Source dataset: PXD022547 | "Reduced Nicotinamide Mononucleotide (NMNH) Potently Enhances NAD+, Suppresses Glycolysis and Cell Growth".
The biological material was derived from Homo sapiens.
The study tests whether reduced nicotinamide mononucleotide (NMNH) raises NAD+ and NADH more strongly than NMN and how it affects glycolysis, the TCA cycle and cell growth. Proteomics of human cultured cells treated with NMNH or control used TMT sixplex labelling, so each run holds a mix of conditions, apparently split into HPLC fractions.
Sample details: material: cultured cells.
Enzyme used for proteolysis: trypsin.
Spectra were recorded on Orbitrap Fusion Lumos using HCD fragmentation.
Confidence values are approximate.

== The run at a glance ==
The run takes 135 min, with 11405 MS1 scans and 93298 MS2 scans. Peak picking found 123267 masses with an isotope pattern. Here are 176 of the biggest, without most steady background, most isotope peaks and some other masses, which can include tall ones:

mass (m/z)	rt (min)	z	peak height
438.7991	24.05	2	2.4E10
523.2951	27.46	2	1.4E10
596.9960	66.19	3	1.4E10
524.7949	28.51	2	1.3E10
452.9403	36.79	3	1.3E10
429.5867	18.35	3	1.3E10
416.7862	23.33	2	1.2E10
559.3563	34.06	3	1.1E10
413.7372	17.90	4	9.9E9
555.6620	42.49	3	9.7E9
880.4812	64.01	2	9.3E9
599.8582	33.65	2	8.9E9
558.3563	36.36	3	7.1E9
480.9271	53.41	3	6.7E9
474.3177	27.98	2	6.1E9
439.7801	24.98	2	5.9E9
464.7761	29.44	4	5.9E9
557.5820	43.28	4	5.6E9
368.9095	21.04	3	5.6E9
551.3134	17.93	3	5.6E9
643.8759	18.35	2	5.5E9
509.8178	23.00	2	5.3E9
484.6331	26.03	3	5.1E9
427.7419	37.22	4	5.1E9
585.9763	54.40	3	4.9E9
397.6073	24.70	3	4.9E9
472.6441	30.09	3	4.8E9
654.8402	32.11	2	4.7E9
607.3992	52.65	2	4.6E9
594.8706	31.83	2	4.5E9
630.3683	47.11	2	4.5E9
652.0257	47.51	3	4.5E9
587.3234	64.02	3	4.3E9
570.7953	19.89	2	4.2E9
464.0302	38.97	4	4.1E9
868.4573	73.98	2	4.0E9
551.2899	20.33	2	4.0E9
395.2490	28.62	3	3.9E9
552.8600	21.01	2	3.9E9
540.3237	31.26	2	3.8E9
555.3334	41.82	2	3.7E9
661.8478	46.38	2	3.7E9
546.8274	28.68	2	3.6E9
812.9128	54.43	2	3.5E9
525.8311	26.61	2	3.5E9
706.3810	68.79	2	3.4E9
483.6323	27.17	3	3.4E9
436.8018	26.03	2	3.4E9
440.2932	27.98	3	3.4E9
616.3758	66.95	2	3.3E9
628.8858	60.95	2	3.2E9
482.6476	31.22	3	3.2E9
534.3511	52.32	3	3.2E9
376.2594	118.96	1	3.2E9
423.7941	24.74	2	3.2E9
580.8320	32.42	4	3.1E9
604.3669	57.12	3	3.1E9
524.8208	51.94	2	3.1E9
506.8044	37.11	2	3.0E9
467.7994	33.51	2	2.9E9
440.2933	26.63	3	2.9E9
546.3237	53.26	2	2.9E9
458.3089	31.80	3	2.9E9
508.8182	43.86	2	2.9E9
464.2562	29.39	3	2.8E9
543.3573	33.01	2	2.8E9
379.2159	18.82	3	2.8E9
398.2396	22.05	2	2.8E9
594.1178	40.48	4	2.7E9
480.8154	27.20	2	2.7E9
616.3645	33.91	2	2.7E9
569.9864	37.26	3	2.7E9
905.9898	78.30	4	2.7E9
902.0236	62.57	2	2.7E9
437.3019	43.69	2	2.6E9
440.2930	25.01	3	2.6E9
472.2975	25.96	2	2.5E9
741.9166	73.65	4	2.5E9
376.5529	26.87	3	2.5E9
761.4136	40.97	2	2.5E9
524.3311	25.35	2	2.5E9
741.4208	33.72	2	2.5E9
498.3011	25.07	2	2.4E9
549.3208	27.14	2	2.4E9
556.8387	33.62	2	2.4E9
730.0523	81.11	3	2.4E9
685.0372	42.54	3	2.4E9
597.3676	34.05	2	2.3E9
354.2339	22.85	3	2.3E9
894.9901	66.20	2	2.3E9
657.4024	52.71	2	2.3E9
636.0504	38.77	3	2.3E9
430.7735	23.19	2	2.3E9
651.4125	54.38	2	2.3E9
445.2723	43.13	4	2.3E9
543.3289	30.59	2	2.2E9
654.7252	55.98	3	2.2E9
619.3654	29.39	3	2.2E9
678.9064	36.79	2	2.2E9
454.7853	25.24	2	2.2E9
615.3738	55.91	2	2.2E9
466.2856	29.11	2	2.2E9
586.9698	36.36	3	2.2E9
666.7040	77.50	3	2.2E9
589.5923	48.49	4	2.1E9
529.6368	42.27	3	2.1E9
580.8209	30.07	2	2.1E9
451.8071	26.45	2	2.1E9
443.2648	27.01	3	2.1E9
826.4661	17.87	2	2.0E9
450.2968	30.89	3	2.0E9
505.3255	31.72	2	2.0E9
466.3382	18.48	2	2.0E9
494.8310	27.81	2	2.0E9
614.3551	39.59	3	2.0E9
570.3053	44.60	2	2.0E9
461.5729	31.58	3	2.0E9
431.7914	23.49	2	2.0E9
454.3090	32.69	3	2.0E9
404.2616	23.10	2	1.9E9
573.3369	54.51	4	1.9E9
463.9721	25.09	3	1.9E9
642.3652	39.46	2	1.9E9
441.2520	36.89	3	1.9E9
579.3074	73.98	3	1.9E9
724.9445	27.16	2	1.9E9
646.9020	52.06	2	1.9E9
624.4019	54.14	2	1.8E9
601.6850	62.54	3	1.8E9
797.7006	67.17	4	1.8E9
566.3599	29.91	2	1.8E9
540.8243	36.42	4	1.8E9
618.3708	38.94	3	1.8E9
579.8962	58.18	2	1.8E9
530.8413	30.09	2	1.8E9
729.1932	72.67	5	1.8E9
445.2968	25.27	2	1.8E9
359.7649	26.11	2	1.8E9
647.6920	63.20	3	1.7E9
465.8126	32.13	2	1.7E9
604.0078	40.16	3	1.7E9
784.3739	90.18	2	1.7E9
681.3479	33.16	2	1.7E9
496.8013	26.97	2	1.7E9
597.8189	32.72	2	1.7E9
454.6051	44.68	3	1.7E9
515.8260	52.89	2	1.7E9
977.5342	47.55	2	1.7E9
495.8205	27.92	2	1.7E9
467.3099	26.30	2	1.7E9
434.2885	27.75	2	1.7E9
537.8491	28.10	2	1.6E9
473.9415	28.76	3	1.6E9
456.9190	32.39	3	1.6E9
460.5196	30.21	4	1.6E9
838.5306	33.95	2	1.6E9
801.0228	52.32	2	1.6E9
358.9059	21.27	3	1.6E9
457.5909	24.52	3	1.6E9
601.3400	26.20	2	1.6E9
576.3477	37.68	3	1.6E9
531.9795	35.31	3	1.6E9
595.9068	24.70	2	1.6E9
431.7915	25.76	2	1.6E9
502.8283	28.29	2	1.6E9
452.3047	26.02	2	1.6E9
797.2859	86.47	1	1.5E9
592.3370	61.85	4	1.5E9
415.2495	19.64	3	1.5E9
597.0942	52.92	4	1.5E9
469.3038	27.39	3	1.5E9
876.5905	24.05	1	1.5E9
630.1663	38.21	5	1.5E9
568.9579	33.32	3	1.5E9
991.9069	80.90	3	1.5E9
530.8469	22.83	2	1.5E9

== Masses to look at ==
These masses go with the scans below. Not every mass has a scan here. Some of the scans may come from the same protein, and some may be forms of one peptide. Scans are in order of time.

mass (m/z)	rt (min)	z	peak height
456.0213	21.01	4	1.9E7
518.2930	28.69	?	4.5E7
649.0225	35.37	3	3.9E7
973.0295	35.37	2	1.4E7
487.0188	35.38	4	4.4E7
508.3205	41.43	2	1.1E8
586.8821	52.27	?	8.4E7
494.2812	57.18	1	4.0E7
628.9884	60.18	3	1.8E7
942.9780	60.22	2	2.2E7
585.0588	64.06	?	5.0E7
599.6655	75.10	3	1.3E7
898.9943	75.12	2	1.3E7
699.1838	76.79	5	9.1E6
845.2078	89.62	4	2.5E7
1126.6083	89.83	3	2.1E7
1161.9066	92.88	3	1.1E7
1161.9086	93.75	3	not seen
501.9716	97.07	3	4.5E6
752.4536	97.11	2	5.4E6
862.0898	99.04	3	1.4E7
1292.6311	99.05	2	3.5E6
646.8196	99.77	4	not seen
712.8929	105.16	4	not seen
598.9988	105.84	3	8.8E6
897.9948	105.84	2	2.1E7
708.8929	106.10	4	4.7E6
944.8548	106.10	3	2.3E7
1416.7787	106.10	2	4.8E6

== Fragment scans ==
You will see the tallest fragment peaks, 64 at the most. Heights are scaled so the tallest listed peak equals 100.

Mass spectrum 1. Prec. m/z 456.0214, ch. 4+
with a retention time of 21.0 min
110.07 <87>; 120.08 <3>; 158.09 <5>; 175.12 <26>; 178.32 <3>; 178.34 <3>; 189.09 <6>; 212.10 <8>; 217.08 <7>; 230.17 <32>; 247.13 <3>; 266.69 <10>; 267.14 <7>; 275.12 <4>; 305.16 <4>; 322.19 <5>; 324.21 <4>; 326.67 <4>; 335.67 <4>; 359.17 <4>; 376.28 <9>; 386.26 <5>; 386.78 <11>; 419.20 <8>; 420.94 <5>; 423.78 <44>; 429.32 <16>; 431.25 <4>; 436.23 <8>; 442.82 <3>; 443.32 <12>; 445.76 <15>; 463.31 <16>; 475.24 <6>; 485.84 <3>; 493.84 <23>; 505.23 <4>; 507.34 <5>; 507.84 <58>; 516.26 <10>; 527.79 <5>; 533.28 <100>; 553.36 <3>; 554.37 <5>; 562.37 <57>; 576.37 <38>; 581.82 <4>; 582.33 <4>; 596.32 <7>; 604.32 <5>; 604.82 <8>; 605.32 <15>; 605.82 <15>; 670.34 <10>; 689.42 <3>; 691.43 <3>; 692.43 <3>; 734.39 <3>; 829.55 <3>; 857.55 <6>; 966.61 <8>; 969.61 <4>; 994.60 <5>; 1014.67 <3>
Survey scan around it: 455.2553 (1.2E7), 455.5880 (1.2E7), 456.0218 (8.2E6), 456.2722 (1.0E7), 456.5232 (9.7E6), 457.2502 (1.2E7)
Peak identities:
- y1 +R, 175.12
- y2 +F, 322.19
- y3 +N, 436.23
- y4 +P, 533.28
- y4(2+), 267.14
- y5 +H, 670.34
- y5(2+), 335.67
- b3(2+) +[TMT6plex]-KK[TMT6plex]G, 386.78
- b4(2+) +I, 443.32
- b5 +E, 1014.67
- b5(2+), 507.84
- b6(2+) +H, 576.37
- y1-17, 158.09
- y2-17, 305.16
- y3-17, 419.20
- y4-17, 516.26
- PN internal, 212.10
- HH-28 internal, 247.13
- HH internal, 275.12
- PNF internal, 359.17
- H immonium, 110.07
- F immonium, 120.08
- intact tag, 230.17
Sequence: [TMT6plex]-KK[TMT6plex]GIEHHPNFR - 0.95
Protein: Bifunctional UDP-N-acetylglucosamine 2-epimerase/N-acetylmannosamine kinase (GNE, Q9Y223)

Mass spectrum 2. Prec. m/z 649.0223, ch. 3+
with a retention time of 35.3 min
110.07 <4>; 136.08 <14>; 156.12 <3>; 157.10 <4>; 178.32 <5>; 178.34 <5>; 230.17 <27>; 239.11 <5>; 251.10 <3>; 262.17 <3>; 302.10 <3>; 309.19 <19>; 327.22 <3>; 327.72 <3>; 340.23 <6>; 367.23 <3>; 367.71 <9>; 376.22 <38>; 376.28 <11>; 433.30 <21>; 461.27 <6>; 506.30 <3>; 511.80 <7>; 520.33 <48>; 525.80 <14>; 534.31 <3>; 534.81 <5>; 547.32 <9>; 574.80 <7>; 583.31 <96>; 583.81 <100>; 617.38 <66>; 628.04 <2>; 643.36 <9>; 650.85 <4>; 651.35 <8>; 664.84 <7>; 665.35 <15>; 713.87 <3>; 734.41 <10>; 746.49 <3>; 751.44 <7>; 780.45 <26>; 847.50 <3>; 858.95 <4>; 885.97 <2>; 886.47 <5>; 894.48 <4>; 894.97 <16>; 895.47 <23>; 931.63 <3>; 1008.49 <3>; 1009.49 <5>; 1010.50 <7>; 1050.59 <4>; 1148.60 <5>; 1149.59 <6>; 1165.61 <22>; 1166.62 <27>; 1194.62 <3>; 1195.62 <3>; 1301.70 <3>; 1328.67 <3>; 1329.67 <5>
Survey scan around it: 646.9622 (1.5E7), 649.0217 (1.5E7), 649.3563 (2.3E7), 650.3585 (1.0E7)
Peak identities:
- y1 +K[TMT6plex], 376.28
- y2 +G, 433.30
- y3 +S, 520.33
- y4 +P, 617.38
- y4(2+), 309.19
- y5 +Y, 780.45
- y6 +D, 895.47
- y9 +LGE, 1194.62
- b1 +[TMT6plex]-H, 367.23
- b2(2+) +R, 262.17
- b4 +LD, 751.44
- b4(2+), 376.22
- b6(2+) +LG, 461.27
- b7 +E, 1050.59
- b7(2+), 525.80
- b8 +D, 1165.61
- b8(2+), 583.31
- b9(2+) +Y, 664.84
- b2-17, 506.30
- b4-17, 734.41
- b4-17(2+), 367.71
- b5-17, 847.50
- b8-17, 1148.60
- b8-17(2+), 574.80
- GED internal, 302.10
- H immonium, 110.07
- Y immonium, 136.08
- intact tag, 230.17
- b8(2+) isotope, 583.81
- b8-17 isotope, 1149.59
- b8 isotope, 1166.62
- y9 isotope, 1195.62
Sequence: [TMT6plex]-HRLDLGEDYPSGK[TMT6plex] - 0.99
Protein: ATP-dependent RNA helicase DHX15 (DHX15, O43143)

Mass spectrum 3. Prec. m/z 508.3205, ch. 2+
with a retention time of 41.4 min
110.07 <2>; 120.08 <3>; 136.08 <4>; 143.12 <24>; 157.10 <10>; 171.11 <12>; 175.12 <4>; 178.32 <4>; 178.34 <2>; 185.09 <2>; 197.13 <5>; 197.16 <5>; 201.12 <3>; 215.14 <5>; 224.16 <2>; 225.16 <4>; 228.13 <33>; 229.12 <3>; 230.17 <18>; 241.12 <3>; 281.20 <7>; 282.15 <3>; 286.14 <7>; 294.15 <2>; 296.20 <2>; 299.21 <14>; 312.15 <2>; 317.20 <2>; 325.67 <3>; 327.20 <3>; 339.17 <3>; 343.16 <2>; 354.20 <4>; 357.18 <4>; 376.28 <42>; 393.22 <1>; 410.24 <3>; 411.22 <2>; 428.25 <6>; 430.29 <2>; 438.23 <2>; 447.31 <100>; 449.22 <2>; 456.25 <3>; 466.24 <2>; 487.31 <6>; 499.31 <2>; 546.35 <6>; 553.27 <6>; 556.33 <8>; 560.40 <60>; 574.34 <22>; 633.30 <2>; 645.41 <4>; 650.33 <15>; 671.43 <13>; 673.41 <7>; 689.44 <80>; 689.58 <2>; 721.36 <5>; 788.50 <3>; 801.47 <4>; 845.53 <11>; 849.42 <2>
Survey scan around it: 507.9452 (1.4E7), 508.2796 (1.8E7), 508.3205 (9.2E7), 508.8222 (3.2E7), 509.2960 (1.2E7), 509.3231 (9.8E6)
Peak identities:
- y1 +K[TMT6plex], 376.28
- y2 +A, 447.31
- y3 +I, 560.40
- y4 +E, 689.44
- y5 +V, 788.50
- y6 +G, 845.53
- b2 +GL, 171.11
- b3 +G, 228.13
- b4 +V, 327.20
- b5 +E, 456.25
- y2-17, 430.29
- y4-18, 671.43
- b5-18, 438.23
- a2, 143.12
- a4, 299.21
- a5, 428.25
- parent-18(2+), 499.31
- GV internal, 157.10
- VE-28 internal, 201.12
- VE internal, 229.12
- GVE internal, 286.14
- intact tag, 230.17
Sequence: GLGVEIAK[TMT6plex] - 0.99
Protein: Ubiquitin-like modifier-activating enzyme 1 (UBA1, P22314)

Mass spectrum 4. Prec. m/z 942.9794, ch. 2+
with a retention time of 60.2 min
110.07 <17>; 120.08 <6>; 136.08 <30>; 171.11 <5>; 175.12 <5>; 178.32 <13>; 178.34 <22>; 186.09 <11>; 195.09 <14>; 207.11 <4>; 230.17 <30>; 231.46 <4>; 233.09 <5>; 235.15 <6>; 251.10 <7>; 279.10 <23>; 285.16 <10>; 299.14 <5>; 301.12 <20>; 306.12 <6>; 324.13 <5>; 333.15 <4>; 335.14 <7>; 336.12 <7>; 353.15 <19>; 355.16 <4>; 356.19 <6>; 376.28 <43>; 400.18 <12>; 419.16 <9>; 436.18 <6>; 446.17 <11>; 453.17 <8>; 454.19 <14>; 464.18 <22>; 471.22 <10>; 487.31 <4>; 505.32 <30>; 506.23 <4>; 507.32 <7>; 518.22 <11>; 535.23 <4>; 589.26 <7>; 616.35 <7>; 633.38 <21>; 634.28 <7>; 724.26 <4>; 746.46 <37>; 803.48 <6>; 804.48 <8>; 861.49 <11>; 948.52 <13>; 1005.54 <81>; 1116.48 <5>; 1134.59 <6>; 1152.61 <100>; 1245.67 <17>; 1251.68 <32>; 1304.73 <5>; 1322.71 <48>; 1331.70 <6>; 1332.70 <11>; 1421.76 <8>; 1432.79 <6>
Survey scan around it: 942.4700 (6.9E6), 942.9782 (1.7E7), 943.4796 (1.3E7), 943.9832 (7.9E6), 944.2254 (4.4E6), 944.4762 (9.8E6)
Peak identities:
- y1 +K[TMT6plex], 376.28
- y2 +E, 505.32
- y3 +Q, 633.38
- y4 +L, 746.46
- y5 +D, 861.49
- y6 +S, 948.52
- y7 +G, 1005.54
- y8 +F, 1152.61
- y9 +V, 1251.68
- y10 +A, 1322.71
- b2 +YD, 279.10
- b3 +G, 336.12
- b4 +Q, 464.18
- b6 +VA, 634.28
- y2-18, 487.31
- y3-17, 616.35
- y8-18, 1134.59
- b4-18, 446.17
- a2, 251.10
- a4, 436.18
- VA internal, 171.11
- GQ internal, 186.09
- GQV internal, 285.16
- DGQ internal, 301.12
- GQVA internal, 356.19
- DGQV internal, 400.18
- F immonium, 120.08
- Y immonium, 136.08
- intact tag, 230.17
Sequence: YDGQVAVFGSDLQEK[TMT6plex] - 0.99
Protein: Ubiquitin-like modifier-activating enzyme 1 (UBA1, P22314)

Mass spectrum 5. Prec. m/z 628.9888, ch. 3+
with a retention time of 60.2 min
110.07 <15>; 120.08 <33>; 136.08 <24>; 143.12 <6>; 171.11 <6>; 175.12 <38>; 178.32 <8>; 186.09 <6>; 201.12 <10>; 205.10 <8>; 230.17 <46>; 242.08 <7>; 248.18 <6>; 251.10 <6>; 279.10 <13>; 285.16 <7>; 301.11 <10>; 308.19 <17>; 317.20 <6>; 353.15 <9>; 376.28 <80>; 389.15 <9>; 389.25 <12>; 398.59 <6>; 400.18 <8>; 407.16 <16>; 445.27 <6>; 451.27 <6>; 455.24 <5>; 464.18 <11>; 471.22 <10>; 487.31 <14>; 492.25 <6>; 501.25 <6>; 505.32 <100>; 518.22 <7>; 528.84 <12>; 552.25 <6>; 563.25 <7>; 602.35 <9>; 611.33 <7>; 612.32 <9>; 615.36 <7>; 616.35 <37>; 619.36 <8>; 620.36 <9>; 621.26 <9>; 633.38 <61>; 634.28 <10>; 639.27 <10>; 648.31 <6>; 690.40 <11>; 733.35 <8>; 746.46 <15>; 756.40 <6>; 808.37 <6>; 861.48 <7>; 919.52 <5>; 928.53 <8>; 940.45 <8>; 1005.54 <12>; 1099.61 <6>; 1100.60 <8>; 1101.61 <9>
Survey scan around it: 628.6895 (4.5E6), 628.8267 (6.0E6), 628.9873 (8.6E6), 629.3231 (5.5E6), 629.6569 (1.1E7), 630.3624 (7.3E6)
The same neutral mass as scan 4, in a different charge state and at about the same time. The peaks in common include scan 4's b4, b6, y1, y2, y3, y4, y5 and y7.
Peak identities:
- y1 +K[TMT6plex], 376.28
- y2 +E, 505.32
- y3 +Q, 633.38
- y4 +L, 746.46
- y5 +D, 861.48
- y7 +GS, 1005.54
- b2 +YD, 279.10
- b4 +GQ, 464.18
- b5 +V, 563.25
- b6 +A, 634.28
- b7 +V, 733.35
- y2-18, 487.31
- y3-18, 615.36
- y3-17, 616.35
- y3-18(2+), 308.19
- a2, 251.10
- VA-28 internal, 143.12
- VA internal, 171.11
- GQ internal, 186.09
- FG internal, 205.10
- GQV internal, 285.16
- DGQ internal, 301.11
- DGQV internal, 400.18
- FGSD internal, 407.16
- F immonium, 120.08
- Y immonium, 136.08
- intact tag, 230.17
Sequence: YDGQVAVFGSDLQEK[TMT6plex] - 0.98
Protein: Ubiquitin-like modifier-activating enzyme 1 (UBA1, P22314)

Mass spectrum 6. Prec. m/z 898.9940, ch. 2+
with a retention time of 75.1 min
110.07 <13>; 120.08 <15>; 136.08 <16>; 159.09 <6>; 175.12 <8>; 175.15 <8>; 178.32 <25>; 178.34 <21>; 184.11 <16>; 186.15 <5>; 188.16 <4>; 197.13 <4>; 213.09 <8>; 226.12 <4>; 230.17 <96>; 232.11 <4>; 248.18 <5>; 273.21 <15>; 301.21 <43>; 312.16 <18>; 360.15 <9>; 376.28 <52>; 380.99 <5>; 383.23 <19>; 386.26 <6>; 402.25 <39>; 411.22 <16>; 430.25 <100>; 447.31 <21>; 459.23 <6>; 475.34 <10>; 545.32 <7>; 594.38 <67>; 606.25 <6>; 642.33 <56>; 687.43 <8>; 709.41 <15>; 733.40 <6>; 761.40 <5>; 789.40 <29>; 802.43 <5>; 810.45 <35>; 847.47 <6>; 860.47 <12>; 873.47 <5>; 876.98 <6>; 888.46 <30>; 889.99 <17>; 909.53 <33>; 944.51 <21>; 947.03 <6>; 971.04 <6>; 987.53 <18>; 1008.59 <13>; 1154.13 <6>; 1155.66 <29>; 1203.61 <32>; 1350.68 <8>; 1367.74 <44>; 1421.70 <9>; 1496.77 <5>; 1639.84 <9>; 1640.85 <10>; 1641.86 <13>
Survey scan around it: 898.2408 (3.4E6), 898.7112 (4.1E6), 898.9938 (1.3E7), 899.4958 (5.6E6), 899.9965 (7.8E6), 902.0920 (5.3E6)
Peak identities:
- y1 +K[TMT6plex], 376.28
- y2 +A, 447.31
- y3 +F, 594.38
- y4 +D, 709.41
- y5 +T, 810.45
- y6 +V, 909.53
- y7 +V, 1008.59
- y8 +F, 1155.66
- y10 +PD, 1367.74
- y11 +E, 1496.77
- b1 +[TMT6plex]-A, 301.21
- b2 +E, 430.25
- b4 +PD, 642.33
- b5 +F, 789.40
- b6 +V, 888.46
- b7 +V, 987.53
- b9 +TD, 1203.61
- b10 +F, 1350.68
- a1, 273.21
- a2, 402.25
- a5, 761.40
- a6, 860.47
- parent-18(2+), 889.99
- PD internal, 213.09
- PDF internal, 360.15
- F immonium, 120.08
- intact tag, 230.17
Sequence: [TMT6plex]-AEPDFVVTDFAK[TMT6plex] - 0.99
Protein: Ubiquitin-like modifier-activating enzyme 1 (UBA1, P22314)

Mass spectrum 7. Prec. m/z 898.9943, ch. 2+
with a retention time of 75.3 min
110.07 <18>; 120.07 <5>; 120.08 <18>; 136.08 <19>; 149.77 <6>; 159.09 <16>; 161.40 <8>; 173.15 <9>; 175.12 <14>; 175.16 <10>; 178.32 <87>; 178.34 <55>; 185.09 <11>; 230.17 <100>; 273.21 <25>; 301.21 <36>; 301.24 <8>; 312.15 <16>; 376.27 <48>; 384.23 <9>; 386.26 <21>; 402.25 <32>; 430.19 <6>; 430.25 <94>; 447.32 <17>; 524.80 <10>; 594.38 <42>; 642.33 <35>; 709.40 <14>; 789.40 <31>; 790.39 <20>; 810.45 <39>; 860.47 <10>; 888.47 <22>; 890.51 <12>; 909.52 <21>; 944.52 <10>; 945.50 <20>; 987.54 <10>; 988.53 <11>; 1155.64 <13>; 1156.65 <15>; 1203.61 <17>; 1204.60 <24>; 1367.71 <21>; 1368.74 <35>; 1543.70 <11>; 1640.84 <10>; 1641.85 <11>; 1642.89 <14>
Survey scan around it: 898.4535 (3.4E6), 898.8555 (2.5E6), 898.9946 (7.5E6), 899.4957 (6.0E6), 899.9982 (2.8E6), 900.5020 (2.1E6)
The same precursor as scan 6 and at about the same time. Recurring here: scan 6's b7, b9, y1, y2, y3, y4, y5 and y6.
Peak identities:
- y1 +K[TMT6plex], 376.27
- y2 +A, 447.32
- y3 +F, 594.38
- y4 +D, 709.40
- y5 +T, 810.45
- y6 +V, 909.52
- b1 +[TMT6plex]-A, 301.21
- b2 +E, 430.25
- b4 +PD, 642.33
- b5 +F, 789.40
- b6 +V, 888.47
- b7 +V, 987.54
- b9 +TD, 1203.61
- a1, 273.21
- a2, 402.25
- a6, 860.47
- F immonium, 120.08
- intact tag, 230.17
- b7 isotope, 988.53
Sequence: [TMT6plex]-AEPDFVVTDFAK[TMT6plex] - 0.99
Protein: Ubiquitin-like modifier-activating enzyme 1 (UBA1, P22314)

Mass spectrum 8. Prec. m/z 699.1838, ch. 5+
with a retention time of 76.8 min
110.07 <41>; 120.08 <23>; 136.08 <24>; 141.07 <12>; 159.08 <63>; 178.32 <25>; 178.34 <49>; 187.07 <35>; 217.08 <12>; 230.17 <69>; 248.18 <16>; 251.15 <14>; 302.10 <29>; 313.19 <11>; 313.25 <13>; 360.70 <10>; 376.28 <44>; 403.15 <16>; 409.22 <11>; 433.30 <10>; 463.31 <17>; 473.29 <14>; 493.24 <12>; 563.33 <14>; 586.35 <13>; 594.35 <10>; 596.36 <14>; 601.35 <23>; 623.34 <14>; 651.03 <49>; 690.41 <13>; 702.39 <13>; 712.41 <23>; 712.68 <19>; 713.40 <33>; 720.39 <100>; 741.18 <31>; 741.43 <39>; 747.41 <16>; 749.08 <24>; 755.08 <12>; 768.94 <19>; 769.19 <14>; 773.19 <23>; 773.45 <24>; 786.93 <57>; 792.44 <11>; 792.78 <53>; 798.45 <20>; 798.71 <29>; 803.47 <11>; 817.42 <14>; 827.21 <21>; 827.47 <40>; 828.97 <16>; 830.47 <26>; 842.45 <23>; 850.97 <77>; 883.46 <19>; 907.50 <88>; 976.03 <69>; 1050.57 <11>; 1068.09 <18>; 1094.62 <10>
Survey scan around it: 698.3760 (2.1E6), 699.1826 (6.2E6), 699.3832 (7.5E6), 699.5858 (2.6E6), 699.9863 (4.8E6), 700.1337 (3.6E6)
Peak identities:
- y1 +K[TMT6plex], 376.28
- y2 +S, 463.31
- y3 +C[Carbamidomethyl], 623.34
- y4 +P, 720.39
- y4(2+), 360.70
- y5 +Y, 883.46
- y8(2+) +GK[TMT6plex]Q, 713.40
- y9(2+) +F, 786.93
- y10(2+) +Q, 850.97
- y11(2+) +L, 907.50
- y12(2+) +H, 976.03
- y12(3+), 651.03
- y14(2+) +AL, 1068.09
- y15(3+) +Q, 755.08
- y16(3+) +L, 792.78
- y17(3+) +I, 830.47
- b2 +DA, 187.07
- b3 +D, 302.10
- b4 +T, 403.15
- y10-17(2+), 842.45
- b7-18(2+), 493.24
- a2, 159.08
- DT internal, 217.08
- LH internal, 251.15
- LQA internal, 313.19
- DK[TMT6plex] internal, 473.29
- QDK[TMT6plex] internal, 601.35
- TQDK[TMT6plex] internal, 702.39
- H immonium, 110.07
- F immonium, 120.08
- Y immonium, 136.08
- intact tag, 230.17
Sequence: DADTQDK[TMT6plex]ILQALHLQFGK[TMT6plex]QYPC[Carbamidomethyl]SK[TMT6plex] - 0.99
Protein: Bifunctional UDP-N-acetylglucosamine 2-epimerase/N-acetylmannosamine kinase (GNE, Q9Y223)

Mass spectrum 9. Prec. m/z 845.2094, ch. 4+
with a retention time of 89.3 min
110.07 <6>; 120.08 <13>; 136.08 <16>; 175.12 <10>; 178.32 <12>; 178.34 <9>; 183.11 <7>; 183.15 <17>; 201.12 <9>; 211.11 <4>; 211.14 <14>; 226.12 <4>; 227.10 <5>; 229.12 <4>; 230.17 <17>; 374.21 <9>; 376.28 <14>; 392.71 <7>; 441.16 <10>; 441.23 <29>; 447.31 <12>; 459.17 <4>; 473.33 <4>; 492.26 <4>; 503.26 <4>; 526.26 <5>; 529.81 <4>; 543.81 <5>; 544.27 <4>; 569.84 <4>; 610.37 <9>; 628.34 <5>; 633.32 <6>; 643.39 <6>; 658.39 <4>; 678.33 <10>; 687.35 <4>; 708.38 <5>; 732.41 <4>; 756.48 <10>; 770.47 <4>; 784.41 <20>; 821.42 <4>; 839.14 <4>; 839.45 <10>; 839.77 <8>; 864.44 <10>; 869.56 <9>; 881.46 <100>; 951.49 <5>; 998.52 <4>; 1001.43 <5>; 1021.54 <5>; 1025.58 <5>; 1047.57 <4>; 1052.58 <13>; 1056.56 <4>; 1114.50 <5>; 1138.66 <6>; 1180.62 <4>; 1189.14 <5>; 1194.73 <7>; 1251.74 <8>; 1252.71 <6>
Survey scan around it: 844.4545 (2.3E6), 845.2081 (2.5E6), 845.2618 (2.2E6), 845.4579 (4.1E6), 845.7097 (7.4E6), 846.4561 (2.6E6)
Peak identities:
- y1 +R, 175.12
- y5, 687.35
- y6 +P, 784.41
- y6(2+), 392.71
- y7 +P, 881.46
- y7(2+), 441.23
- b2 +EV, 229.12
- b4 +DD, 459.17
- y7-17, 864.44
- b2-18, 211.11
- b4-18, 441.16
- a2, 201.12
- PLY internal, 374.21
- GDIK[TMT6plex] internal, 643.39
- Y immonium, 136.08
- intact tag, 230.17
Sequence: EVDDLGPEVGDIK[TMT6plex]IIPLYSTLPPQQQQR - 0.60
Protein: ATP-dependent RNA helicase DHX15 (DHX15, O43143), if the peptide is right

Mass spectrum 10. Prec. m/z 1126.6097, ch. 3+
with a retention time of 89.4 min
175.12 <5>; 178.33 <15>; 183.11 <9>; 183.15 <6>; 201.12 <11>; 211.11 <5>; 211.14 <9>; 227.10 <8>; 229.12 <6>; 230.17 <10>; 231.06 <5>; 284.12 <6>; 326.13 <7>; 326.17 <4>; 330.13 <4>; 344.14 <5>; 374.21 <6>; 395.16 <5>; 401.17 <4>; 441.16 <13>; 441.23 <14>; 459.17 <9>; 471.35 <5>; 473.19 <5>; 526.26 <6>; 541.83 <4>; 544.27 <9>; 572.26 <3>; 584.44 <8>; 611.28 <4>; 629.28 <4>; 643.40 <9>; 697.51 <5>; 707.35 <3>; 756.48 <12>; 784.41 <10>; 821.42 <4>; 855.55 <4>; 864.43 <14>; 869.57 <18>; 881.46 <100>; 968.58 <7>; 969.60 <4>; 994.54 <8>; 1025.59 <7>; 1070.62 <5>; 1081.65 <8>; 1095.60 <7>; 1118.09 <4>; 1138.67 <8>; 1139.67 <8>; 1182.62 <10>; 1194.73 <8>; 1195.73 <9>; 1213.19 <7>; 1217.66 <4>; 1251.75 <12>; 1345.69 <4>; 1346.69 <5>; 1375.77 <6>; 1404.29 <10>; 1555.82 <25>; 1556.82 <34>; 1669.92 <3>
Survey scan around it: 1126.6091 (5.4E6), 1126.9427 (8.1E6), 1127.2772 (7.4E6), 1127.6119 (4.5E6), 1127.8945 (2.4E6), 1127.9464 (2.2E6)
Peak identities:
- y1 +R, 175.12
- y6, 784.41
- y7 +P, 881.46
- y7(2+), 441.23
- y8 +L, 994.54
- y9 +T, 1095.60
- y10 +S, 1182.62
- y11 +Y, 1345.69
- y13 +PL, 1555.82
- b2 +EV, 229.12
- b3 +D, 344.14
- b4 +D, 459.17
- b5 +L, 572.26
- b6 +G, 629.28
- y7-17, 864.43
- b2-18, 211.11
- b3-18, 326.13
- b4-18, 441.16
- a2, 201.12
- IP-28 internal, 183.15
- IP internal, 211.14
- PE internal, 227.10
- DD internal, 231.06
- GPE internal, 284.12
- PEV internal, 326.17
- VDD internal, 330.13
- PLY internal, 374.21
- DDLG internal, 401.17
- IK[TMT6plex] internal, 471.35
- IK[TMT6plex]I internal, 584.44
- GDIK[TMT6plex] internal, 643.40
- IK[TMT6plex]II internal, 697.51
- PPQQQQ internal, 707.35
- intact tag, 230.17
- y11 isotope, 1346.69
- y13 isotope, 1556.82
Sequence: EVDDLGPEVGDIK[TMT6plex]IIPLYSTLPPQQQQR - 0.90
Protein: ATP-dependent RNA helicase DHX15 (DHX15, O43143)

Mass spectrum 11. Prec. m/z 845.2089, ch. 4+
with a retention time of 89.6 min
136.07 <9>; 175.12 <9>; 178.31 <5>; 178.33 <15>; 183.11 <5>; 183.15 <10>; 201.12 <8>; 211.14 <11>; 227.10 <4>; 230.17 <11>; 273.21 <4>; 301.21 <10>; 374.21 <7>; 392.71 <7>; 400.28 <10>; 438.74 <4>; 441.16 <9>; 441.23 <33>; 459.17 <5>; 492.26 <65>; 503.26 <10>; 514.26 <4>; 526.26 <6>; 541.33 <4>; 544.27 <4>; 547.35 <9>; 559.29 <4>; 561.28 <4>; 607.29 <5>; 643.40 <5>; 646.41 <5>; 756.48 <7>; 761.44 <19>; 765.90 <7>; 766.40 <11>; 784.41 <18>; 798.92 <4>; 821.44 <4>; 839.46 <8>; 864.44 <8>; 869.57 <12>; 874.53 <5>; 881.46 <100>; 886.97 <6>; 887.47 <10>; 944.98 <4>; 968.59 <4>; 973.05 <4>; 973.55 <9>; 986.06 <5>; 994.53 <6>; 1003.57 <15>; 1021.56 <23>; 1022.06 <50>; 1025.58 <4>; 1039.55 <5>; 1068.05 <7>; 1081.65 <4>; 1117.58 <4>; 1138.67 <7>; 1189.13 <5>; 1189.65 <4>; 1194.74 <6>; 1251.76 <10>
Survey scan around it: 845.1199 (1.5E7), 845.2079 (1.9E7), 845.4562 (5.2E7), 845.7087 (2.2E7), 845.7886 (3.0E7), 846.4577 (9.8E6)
The same neutral mass as scan 10, in a different charge state and at about the same time. Recurring here: that scan's b4, y1, y6, y7, y7(2+) and y8.
Peak identities:
- y1 +R, 175.12
- y4 +QQQ, 559.29
- y6 +PQ, 784.41
- y6(2+), 392.71
- y7 +P, 881.46
- y7(2+), 441.23
- y8 +L, 994.53
- b4, 459.17
- b13(2+), 798.92
- y7-17, 864.44
- b4-18, 441.16
- a2, 201.12
- PLY internal, 374.21
- GDIK[TMT6plex] internal, 643.40
- Y immonium, 136.07
- intact tag, 230.17
Sequence: EVDDLGPEVGDIK[TMT6plex]IIPLYSTLPPQQQQR - 0.90
Protein: ATP-dependent RNA helicase DHX15 (DHX15, O43143)

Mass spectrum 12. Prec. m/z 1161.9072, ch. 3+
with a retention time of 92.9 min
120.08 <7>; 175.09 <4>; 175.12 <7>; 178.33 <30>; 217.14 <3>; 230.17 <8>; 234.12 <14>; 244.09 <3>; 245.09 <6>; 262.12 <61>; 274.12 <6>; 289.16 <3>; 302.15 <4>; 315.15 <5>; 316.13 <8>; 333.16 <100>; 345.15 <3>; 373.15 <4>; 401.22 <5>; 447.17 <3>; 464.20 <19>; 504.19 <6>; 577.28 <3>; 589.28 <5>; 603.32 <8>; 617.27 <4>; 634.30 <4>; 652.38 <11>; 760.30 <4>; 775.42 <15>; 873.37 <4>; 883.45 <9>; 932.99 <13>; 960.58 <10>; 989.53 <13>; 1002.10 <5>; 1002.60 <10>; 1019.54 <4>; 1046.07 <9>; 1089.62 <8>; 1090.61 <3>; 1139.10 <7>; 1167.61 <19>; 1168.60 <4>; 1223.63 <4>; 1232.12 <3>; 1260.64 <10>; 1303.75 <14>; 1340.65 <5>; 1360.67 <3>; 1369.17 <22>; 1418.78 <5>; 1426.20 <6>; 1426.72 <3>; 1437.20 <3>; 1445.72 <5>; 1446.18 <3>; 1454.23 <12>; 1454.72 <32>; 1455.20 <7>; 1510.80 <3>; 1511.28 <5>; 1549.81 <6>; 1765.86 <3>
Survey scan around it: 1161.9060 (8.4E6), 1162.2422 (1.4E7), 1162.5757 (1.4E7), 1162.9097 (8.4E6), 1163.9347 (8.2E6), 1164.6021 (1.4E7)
Peak identities:
- y1 +R, 175.12
- y2 +N, 289.16
- y5 +SNL, 603.32
- y6 +K[TMT6plex], 960.58
- y7 +E, 1089.62
- y9 +TI, 1303.75
- y9(2+), 652.38
- y10 +D, 1418.78
- y11 +M, 1549.81
- y11(2+), 775.42
- y13(2+) +TD, 883.45
- y14(2+) +V, 932.99
- y15(2+) +I, 989.53
- y16(2+) +I, 1046.07
- y18(2+) +GE, 1139.10
- y19(2+) +G, 1167.61
- y20(2+) +E, 1232.12
- y21(2+) +G, 1260.64
- y22(2+) +C[Carbamidomethyl], 1340.65
- y23(2+) +G, 1369.17
- y25(2+) +GL, 1454.23
- b2 +NF, 262.12
- b3 +A, 333.16
- b4 +M, 464.20
- b5 +I, 577.28
- b6 +G, 634.30
- y20-17(2+), 1223.63
- y23-17(2+), 1360.67
- y25-17(2+), 1445.72
- b2-17, 245.09
- b3-18, 315.15
- b3-17, 316.13
- b4-17, 447.17
- b6-17, 617.27
- a2, 234.12
- GEG internal, 244.09
- MIG internal, 302.15
- F immonium, 120.08
- intact tag, 230.17
- y25(2+) isotope, 1454.72
Sequence: NFAMIGLGC[Carbamidomethyl]GEGGEIIVTDMDTIEK[TMT6plex]SNLNR - 0.99
Protein: Ubiquitin-like modifier-activating enzyme 1 (UBA1, P22314)

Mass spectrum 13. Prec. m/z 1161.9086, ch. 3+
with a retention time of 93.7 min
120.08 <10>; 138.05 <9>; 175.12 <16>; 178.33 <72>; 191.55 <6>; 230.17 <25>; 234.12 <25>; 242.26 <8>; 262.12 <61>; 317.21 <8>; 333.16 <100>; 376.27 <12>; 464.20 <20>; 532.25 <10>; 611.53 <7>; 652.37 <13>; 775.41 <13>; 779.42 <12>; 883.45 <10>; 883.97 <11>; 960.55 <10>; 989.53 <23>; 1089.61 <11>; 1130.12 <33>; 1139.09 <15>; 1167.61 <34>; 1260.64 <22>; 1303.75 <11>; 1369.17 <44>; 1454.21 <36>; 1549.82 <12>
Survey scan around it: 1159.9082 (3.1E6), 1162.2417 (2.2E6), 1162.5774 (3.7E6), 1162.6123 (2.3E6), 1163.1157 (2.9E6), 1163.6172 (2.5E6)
Same precursor as scan 12. The peaks in common include that scan's y11(2+), y13(2+), y15(2+), y18(2+), y19(2+), y21(2+), y23(2+) and y25(2+).
Peak identities:
- y1 +R, 175.12
- y7, 1089.61
- y9 +TI, 1303.75
- y9(2+), 652.37
- y11 +MD, 1549.82
- y11(2+), 775.41
- y13(2+) +TD, 883.45
- y15(2+) +IV, 989.53
- y18(2+) +GEI, 1139.09
- y19(2+) +G, 1167.61
- y21(2+) +GE, 1260.64
- y23(2+) +GC[Carbamidomethyl], 1369.17
- y25(2+) +GL, 1454.21
- b2 +NF, 262.12
- b3 +A, 333.16
- b4 +M, 464.20
- a2, 234.12
- F immonium, 120.08
- intact tag, 230.17
Sequence: NFAMIGLGC[Carbamidomethyl]GEGGEIIVTDMDTIEK[TMT6plex]SNLNR - 0.90
Protein: Ubiquitin-like modifier-activating enzyme 1 (UBA1, P22314)

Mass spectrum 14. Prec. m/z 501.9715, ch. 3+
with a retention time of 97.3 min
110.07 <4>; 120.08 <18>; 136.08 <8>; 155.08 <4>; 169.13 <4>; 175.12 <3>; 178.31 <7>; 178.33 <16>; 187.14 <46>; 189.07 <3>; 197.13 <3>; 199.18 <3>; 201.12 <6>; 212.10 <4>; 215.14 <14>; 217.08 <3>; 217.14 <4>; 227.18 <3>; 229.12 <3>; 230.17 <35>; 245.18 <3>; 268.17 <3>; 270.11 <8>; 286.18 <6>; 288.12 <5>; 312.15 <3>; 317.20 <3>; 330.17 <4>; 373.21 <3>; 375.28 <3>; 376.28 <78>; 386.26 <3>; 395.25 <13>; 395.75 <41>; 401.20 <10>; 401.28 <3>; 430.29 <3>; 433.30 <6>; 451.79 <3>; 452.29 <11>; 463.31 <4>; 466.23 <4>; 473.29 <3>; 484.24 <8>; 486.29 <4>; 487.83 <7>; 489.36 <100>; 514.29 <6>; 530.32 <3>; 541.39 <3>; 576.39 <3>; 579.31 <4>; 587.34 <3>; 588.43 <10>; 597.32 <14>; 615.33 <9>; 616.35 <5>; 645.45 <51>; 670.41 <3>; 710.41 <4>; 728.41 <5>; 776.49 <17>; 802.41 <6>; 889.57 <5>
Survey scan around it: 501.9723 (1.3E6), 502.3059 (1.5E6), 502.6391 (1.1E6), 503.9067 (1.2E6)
Peak identities:
- y1 +K[TMT6plex], 376.28
- y2 +L, 489.36
- y2(2+), 245.18
- y3 +V, 588.43
- y4 +G, 645.45
- y5 +M, 776.49
- y6 +L, 889.57
- b2 +TL, 215.14
- b3 +A, 286.18
- b6 +TDI, 615.33
- b7 +L, 728.41
- b2-18, 197.13
- b3-18, 268.17
- b5-18, 484.24
- b6-18, 597.32
- b7-18, 710.41
- a2, 187.14
- a6, 587.34
- MG internal, 189.07
- IL-28 internal, 199.18
- DI-28 internal, 201.12
- TD internal, 217.08
- IL internal, 227.18
- DI internal, 229.12
- ATD-18 internal, 270.11
- ATD internal, 288.12
- TDI-18 internal, 312.15
- TDI internal, 330.17
- LATD internal, 401.20
- intact tag, 230.17
Sequence: TLATDILMGVLK[TMT6plex] - 0.99
Protein: ATP-dependent RNA helicase DHX15 (DHX15, O43143)

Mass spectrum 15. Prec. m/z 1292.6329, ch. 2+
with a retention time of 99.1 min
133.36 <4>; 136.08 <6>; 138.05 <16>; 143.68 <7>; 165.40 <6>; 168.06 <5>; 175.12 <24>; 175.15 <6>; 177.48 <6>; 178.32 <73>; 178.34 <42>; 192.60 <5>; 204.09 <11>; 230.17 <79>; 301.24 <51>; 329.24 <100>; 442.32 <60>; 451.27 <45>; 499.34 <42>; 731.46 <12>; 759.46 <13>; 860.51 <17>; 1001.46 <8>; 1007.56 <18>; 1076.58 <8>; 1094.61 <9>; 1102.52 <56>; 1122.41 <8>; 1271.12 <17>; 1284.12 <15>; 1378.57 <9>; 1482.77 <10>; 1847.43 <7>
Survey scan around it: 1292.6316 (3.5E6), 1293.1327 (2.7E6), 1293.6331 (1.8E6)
Peak identities:
- y1 +R, 175.12
- y3 +YI, 451.27
- y8, 1001.46
- y9 +T, 1102.52
- b1 +[TMT6plex]-V, 329.24
- b2 +L, 442.32
- b3 +G, 499.34
- b5 +PY, 759.46
- b6 +T, 860.51
- b8 +FS, 1094.61
- b11 +IC[Carbamidomethyl]D, 1482.77
- a1, 301.24
- a5, 731.46
- parent-17(2+), 1284.12
- Y immonium, 136.08
- intact tag, 230.17
Sequence: [TMT6plex]-VLGPYTFSIC[Carbamidomethyl]DTSNFSDYIR - 0.99
Protein: Ubiquitin-like modifier-activating enzyme 1 (UBA1, P22314)

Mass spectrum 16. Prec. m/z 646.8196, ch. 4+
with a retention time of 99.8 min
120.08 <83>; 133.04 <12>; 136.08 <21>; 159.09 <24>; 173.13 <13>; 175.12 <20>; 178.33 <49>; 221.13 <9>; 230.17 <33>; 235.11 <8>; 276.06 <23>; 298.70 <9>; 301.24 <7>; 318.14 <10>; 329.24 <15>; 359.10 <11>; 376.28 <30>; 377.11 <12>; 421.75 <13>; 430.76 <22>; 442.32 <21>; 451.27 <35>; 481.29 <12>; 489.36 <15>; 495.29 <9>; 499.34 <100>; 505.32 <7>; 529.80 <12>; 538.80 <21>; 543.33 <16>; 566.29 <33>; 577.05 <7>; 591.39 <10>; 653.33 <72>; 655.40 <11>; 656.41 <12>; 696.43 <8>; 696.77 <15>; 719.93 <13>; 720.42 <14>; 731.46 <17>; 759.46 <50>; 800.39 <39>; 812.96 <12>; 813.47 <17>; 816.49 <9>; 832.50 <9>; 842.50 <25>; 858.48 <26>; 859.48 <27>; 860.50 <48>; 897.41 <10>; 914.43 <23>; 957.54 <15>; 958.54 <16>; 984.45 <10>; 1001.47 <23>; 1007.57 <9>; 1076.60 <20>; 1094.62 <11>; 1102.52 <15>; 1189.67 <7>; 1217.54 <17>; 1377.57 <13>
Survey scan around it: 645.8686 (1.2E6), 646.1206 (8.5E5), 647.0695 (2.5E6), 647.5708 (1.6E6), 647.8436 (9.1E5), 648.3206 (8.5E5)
Same neutral mass as scan 15, in a different charge state. Shared peaks include that scan's b2, b3, b5, b8, y1, y3, y8 and y9.
Peak identities:
- y1 +R, 175.12
- y3 +YI, 451.27
- y4 +D, 566.29
- y5 +S, 653.33
- y6 +F, 800.39
- y7 +N, 914.43
- y8 +S, 1001.47
- y9 +T, 1102.52
- y10 +D, 1217.54
- y11 +C[Carbamidomethyl], 1377.57
- b1 +[TMT6plex]-V, 329.24
- b2 +L, 442.32
- b3 +G, 499.34
- b5 +PY, 759.46
- b7 +TF, 1007.57
- b8 +S, 1094.62
- y7-17, 897.41
- b6-18, 842.50
- b8-18, 1076.60
- b9-18, 1189.67
- a1, 301.24
- a5, 731.46
- FS internal, 235.11
- C[Carbamidomethyl]D internal, 276.06
- GPY internal, 318.14
- C[Carbamidomethyl]DT-18 internal, 359.10
- C[Carbamidomethyl]DT internal, 377.11
- F immonium, 120.08
- C(cam) immonium, 133.04
- Y immonium, 136.08
- intact tag, 230.17
Sequence: [TMT6plex]-VLGPYTFSIC[Carbamidomethyl]DTSNFSDYIR - 0.99
Protein: Ubiquitin-like modifier-activating enzyme 1 (UBA1, P22314)

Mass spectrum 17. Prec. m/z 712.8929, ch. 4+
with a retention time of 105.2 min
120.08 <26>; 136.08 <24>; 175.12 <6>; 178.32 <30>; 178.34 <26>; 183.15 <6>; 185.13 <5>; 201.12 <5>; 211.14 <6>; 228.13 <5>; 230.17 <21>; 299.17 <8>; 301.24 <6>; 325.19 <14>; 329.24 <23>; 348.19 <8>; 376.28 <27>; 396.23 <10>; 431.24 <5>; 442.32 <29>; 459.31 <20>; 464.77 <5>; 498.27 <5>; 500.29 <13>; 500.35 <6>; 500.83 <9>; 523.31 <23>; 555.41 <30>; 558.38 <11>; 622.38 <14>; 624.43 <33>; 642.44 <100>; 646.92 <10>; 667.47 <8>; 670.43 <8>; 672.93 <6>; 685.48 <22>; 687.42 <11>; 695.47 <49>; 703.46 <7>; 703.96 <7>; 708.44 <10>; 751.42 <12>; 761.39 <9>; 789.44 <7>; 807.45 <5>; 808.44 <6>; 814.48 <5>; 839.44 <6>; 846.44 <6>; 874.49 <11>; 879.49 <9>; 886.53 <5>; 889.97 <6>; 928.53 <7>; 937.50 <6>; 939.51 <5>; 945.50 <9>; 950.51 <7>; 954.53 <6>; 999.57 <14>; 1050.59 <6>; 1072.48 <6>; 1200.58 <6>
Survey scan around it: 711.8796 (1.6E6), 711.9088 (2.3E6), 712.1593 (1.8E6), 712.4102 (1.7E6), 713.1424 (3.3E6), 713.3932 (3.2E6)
Peak identities:
- y1 +K[TMT6plex], 376.28
- y2 +M[Oxidation], 523.31
- y3 +V, 622.38
- y4 +E, 751.42
- y5 +Q, 879.49
- y6 +A, 950.51
- b2 +LA, 185.13
- b3 +Y, 348.19
- b8, 761.39
- b10 +LA, 945.50
- y2-64, 459.31
- y3-64, 558.38
- y4-64, 687.42
- y5-18(2+), 431.24
- b5-18, 500.29
- IGG internal, 228.13
- INA internal, 299.17
- PIN internal, 325.19
- APIN internal, 396.23
- F immonium, 120.08
- Y immonium, 136.08
- intact tag, 230.17
Sequence: LAYVAAGDLAPINAFIGGLAAQEVM[Oxidation]K[TMT6plex] - 0.90
Protein: Ubiquitin-like modifier-activating enzyme 1 (UBA1, P22314)

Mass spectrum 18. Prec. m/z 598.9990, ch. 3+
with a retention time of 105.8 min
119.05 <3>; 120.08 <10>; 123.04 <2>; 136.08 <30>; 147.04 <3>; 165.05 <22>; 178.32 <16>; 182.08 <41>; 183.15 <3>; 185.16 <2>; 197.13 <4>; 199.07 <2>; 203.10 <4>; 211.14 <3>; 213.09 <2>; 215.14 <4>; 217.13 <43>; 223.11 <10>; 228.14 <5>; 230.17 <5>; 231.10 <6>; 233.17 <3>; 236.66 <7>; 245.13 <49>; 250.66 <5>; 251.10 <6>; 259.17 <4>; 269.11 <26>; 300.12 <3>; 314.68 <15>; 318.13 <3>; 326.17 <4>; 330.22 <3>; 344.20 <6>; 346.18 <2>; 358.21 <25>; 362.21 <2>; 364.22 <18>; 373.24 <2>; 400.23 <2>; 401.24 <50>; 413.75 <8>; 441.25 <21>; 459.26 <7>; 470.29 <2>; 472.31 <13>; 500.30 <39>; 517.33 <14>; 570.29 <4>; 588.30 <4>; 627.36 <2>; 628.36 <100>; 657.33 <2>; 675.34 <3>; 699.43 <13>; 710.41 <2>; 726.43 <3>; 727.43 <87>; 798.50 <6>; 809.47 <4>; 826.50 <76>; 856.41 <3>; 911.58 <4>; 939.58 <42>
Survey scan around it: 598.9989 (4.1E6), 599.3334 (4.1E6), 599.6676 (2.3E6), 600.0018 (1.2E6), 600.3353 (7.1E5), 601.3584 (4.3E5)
Peak identities:
- y1 +Y, 182.08
- y2 +S, 269.11
- y7, 856.41
- b2 +[TMT6plex]-GN, 401.24
- b3 +V, 500.30
- b4 +Q, 628.36
- b5 +V, 727.43
- b6 +V, 826.50
- b7 +I, 939.58
- y2-18, 251.10
- b5-17, 710.41
- b6-17, 809.47
- a2, 373.24
- a3, 472.31
- a5, 699.43
- a6, 798.50
- a7, 911.58
- IP-28 internal, 183.15
- LT-18 internal, 197.13
- TE-28 internal, 203.10
- IP internal, 211.14
- TE-18 internal, 213.09
- LT internal, 215.14
- PF-28 internal, 217.13
- TE internal, 231.10
- PF internal, 245.13
- TES-18 internal, 300.12
- TES internal, 318.13
- FLT-18 internal, 344.20
- IPF internal, 358.21
- FLT internal, 362.21
- PFLT internal, 459.26
- PFLTE internal, 588.30
- PFLTES internal, 675.34
- F immonium, 120.08
- Y immonium, 136.08
- intact tag, 230.17
Sequence: [TMT6plex]-GNVQVVIPFLTESY - 0.99
Protein: Ubiquitin-like modifier-activating enzyme 1 (UBA1, P22314)

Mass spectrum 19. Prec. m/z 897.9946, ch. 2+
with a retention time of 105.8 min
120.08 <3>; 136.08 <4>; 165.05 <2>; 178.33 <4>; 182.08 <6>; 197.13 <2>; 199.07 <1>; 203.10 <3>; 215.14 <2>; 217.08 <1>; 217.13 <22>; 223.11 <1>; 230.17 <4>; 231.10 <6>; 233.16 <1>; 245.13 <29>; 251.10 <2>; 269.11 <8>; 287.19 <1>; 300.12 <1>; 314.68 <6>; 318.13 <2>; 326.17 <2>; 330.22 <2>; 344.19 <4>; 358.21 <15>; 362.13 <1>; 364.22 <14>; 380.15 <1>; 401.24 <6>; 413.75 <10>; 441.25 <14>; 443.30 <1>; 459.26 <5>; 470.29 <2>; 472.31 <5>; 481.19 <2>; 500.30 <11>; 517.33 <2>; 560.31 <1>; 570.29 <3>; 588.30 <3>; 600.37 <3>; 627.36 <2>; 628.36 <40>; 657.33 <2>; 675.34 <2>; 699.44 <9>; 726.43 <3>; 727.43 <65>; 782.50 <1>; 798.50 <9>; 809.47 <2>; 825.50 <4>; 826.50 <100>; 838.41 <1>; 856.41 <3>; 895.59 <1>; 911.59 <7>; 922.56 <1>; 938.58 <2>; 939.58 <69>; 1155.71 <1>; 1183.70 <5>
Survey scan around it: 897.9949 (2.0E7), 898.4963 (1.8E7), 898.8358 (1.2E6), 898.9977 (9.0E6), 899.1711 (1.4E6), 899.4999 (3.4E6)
The same neutral mass as scan 18, in a different charge state and at about the same time. Shared peaks include that scan's b3, b4, b5, b6, b7, y1, y2 and y7.
Peak identities:
- y1 +Y, 182.08
- y2 +S, 269.11
- y7, 856.41
- b1 +[TMT6plex]-G, 287.19
- b2 +N, 401.24
- b3 +V, 500.30
- b4 +Q, 628.36
- b5 +V, 727.43
- b6 +V, 826.50
- b7 +I, 939.58
- b9 +PF, 1183.70
- y2-18, 251.10
- y3-18, 380.15
- y4-18, 481.19
- b6-17, 809.47
- b7-17, 922.56
- a3, 472.31
- a4, 600.37
- a5, 699.44
- a6, 798.50
- a7, 911.59
- a9, 1155.71
- LT-18 internal, 197.13
- ES-18 internal, 199.07
- TE-28 internal, 203.10
- LT internal, 215.14
- ES internal, 217.08
- PF-28 internal, 217.13
- TE internal, 231.10
- PF internal, 245.13
- TES-18 internal, 300.12
- TES internal, 318.13
- IPF internal, 358.21
- PFLT internal, 459.26
- PFLTE internal, 588.30
- PFLTES internal, 675.34
- F immonium, 120.08
- Y immonium, 136.08
- intact tag, 230.17
Sequence: [TMT6plex]-GNVQVVIPFLTESY - 0.99
Protein: Ubiquitin-like modifier-activating enzyme 1 (UBA1, P22314)

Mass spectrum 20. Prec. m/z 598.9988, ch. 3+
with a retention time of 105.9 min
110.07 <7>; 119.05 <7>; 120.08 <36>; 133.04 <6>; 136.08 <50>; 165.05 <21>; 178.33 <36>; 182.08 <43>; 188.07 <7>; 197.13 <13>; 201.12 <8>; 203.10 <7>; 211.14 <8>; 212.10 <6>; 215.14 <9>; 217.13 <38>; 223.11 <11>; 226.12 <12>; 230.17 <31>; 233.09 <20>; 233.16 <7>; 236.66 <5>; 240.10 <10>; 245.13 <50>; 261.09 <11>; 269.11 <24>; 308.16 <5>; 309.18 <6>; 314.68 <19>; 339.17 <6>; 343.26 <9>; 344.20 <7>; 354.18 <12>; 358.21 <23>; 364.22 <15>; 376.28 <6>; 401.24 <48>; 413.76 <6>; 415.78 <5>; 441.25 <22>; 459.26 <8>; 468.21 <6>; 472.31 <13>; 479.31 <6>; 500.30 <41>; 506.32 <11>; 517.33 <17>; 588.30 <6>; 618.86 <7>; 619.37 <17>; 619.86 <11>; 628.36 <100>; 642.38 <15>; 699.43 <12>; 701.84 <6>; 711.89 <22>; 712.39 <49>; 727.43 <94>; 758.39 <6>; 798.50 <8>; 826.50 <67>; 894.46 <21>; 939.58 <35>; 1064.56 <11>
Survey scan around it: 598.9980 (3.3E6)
Same neutral mass as scan 19, in a different charge state and at about the same time. Shared peaks include that scan's b2, b3, b4, b5, b6, b7, y1 and y2.
Peak identities:
- y1 +Y, 182.08
- y2 +S, 269.11
- b2 +[TMT6plex]-GN, 401.24
- b3 +V, 500.30
- b4 +Q, 628.36
- b5 +V, 727.43
- b6 +V, 826.50
- b7 +I, 939.58
- a3, 472.31
- a5, 699.43
- a6, 798.50
- LT-18 internal, 197.13
- IP internal, 211.14
- LT internal, 215.14
- PF-28 internal, 217.13
- PF internal, 245.13
- IPF internal, 358.21
- PFLT internal, 459.26
- PFLTE internal, 588.30
- F immonium, 120.08
- Y immonium, 136.08
- intact tag, 230.17
Sequence: [TMT6plex]-GNVQVVIPFLTESY - 0.99
Protein: Ubiquitin-like modifier-activating enzyme 1 (UBA1, P22314)

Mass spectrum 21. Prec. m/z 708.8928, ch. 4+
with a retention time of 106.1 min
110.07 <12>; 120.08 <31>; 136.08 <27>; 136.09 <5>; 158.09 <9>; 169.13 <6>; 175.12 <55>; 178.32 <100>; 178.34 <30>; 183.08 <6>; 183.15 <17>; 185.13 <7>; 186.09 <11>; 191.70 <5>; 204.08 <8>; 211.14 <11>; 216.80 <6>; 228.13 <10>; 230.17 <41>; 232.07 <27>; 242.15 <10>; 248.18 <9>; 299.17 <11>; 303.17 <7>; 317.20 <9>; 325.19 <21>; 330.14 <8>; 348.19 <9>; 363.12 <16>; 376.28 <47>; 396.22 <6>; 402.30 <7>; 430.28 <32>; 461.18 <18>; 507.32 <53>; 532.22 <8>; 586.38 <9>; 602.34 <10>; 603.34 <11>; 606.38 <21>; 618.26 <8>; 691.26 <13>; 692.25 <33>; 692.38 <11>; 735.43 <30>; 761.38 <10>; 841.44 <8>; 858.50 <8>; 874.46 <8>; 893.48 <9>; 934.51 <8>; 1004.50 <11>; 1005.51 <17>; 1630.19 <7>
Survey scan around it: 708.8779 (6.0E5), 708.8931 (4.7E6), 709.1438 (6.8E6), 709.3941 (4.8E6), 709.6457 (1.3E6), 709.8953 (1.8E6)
Against scan 17, the neutral mass is about 16.00 Da lighter. The peaks in common include that scan's b2, b3, b8 and y1. Moved by the same mass: that scan's y2 to 507.32, y3 to 606.38, y4 to 735.43.
Peak identities:
- y1 +K[TMT6plex], 376.28
- y2 +M, 507.32
- y3 +V, 606.38
- y4 +E, 735.43
- b2 +LA, 185.13
- b3 +Y, 348.19
- b8, 761.38
- b9 +L, 874.46
- IGG internal, 228.13
- VAA internal, 242.15
- INA internal, 299.17
- PIN internal, 325.19
- APIN internal, 396.22
- F immonium, 120.08
- Y immonium, 136.08
- intact tag, 230.17
Sequence: LAYVAAGDLAPINAFIGGLAAQEVMK[TMT6plex] - 0.90
Protein: Ubiquitin-like modifier-activating enzyme 1 (UBA1, P22314)

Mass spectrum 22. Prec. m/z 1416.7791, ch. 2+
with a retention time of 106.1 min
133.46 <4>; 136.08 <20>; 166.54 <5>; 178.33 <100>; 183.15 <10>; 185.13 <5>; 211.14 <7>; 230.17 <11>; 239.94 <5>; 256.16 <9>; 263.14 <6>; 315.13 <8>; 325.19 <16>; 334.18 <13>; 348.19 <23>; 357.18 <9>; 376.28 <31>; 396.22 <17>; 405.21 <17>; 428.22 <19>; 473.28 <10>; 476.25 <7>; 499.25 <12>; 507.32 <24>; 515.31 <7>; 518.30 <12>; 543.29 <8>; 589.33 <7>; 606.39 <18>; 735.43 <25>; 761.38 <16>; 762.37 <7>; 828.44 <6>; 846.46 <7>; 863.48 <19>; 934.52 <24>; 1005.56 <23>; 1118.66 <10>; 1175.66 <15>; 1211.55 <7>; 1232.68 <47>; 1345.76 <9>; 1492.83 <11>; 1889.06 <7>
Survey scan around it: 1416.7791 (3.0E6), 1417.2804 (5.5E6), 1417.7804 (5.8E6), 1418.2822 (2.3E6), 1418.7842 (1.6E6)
Same neutral mass as scan 21, at another charge and at about the same time. The peaks in common include that scan's b2, b3, b8, y1, y2, y3 and y4.
Peak identities:
- y1 +K[TMT6plex], 376.28
- y2 +M, 507.32
- y3 +V, 606.39
- y4 +E, 735.43
- y5 +Q, 863.48
- y6 +A, 934.52
- y7 +A, 1005.56
- y8 +L, 1118.66
- y9 +G, 1175.66
- y10 +G, 1232.68
- y11 +I, 1345.76
- y12 +F, 1492.83
- b2 +LA, 185.13
- b3 +Y, 348.19
- b5 +VA, 518.30
- b6 +A, 589.33
- b8 +GD, 761.38
- y5-17, 846.46
- PI-28 internal, 183.15
- PI internal, 211.14
- LAA internal, 256.16
- YV internal, 263.14
- AAGD internal, 315.13
- PIN internal, 325.19
- AYV internal, 334.18
- QEV internal, 357.18
- APIN internal, 396.22
- AYVA internal, 405.21
- AQEV internal, 428.22
- PINAF internal, 543.29
- Y immonium, 136.08
- intact tag, 230.17
Sequence: LAYVAAGDLAPINAFIGGLAAQEVMK[TMT6plex] - 0.99
Protein: Ubiquitin-like modifier-activating enzyme 1 (UBA1, P22314)

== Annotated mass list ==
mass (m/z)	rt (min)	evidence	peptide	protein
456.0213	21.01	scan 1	[TMT6plex]-KK[TMT6plex]GIEHHPNFR	GNE
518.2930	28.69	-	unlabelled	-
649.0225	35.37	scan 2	[TMT6plex]-HRLDLGEDYPSGK[TMT6plex]	DHX15
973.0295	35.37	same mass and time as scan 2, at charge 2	[TMT6plex]-HRLDLGEDYPSGK[TMT6plex]	DHX15
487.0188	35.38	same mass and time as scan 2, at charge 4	[TMT6plex]-HRLDLGEDYPSGK[TMT6plex]	DHX15
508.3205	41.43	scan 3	GLGVEIAK[TMT6plex]	UBA1
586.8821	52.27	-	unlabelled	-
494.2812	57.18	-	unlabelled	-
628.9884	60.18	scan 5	YDGQVAVFGSDLQEK[TMT6plex]	UBA1
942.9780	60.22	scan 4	YDGQVAVFGSDLQEK[TMT6plex]	UBA1
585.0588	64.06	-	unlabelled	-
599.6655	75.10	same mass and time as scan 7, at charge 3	[TMT6plex]-AEPDFVVTDFAK[TMT6plex]	UBA1
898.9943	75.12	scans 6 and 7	[TMT6plex]-AEPDFVVTDFAK[TMT6plex]	UBA1
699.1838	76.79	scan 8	DADTQDK[TMT6plex]ILQALHLQFGK[TMT6plex]QYPC[Carbamidomethyl]SK[TMT6plex]	GNE
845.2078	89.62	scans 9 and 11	EVDDLGPEVGDIK[TMT6plex]IIPLYSTLPPQQQQR	DHX15
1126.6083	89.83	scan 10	EVDDLGPEVGDIK[TMT6plex]IIPLYSTLPPQQQQR	DHX15
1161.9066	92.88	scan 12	NFAMIGLGC[Carbamidomethyl]GEGGEIIVTDMDTIEK[TMT6plex]SNLNR	UBA1
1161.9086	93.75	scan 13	NFAMIGLGC[Carbamidomethyl]GEGGEIIVTDMDTIEK[TMT6plex]SNLNR	UBA1
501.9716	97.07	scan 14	TLATDILMGVLK[TMT6plex]	DHX15
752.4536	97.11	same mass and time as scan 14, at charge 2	TLATDILMGVLK[TMT6plex]	DHX15
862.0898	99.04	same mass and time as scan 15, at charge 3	[TMT6plex]-VLGPYTFSIC[Carbamidomethyl]DTSNFSDYIR	UBA1
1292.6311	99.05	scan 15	[TMT6plex]-VLGPYTFSIC[Carbamidomethyl]DTSNFSDYIR	UBA1
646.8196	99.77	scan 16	[TMT6plex]-VLGPYTFSIC[Carbamidomethyl]DTSNFSDYIR	UBA1
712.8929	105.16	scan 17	LAYVAAGDLAPINAFIGGLAAQEVM[Oxidation]K[TMT6plex]	UBA1
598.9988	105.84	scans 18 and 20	[TMT6plex]-GNVQVVIPFLTESY	UBA1
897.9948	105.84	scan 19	[TMT6plex]-GNVQVVIPFLTESY	UBA1
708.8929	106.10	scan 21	LAYVAAGDLAPINAFIGGLAAQEVMK[TMT6plex]	UBA1
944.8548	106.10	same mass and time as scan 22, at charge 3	LAYVAAGDLAPINAFIGGLAAQEVMK[TMT6plex]	UBA1
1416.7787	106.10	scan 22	LAYVAAGDLAPINAFIGGLAAQEVMK[TMT6plex]	UBA1

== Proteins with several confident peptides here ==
- Scans 1 and 8: 2 peptides of Bifunctional UDP-N-acetylglucosamine 2-epimerase/N-acetylmannosamine kinase (GNE, Q9Y223). These scans cover residues 267-277 and 336-359 of its 722 residues.
- Scans 2, 10, 11 and 14: 3 peptides of ATP-dependent RNA helicase DHX15 (DHX15, O43143). These scans cover residues 5-17, 266-277 and 372-399 of its 795 residues. Scan 9 may belong here too.
- Scans 3, 4, 5, 6, 7, 12, 13, 15, 16, 17, 18, 19, 20, 21 and 22: 7 peptides of Ubiquitin-like modifier-activating enzyme 1 (UBA1, P22314). These scans cover residues 82-89, 269-288, 311-322, 386-411, 451-465, 486-515 and 605-618 of its 1058 residues.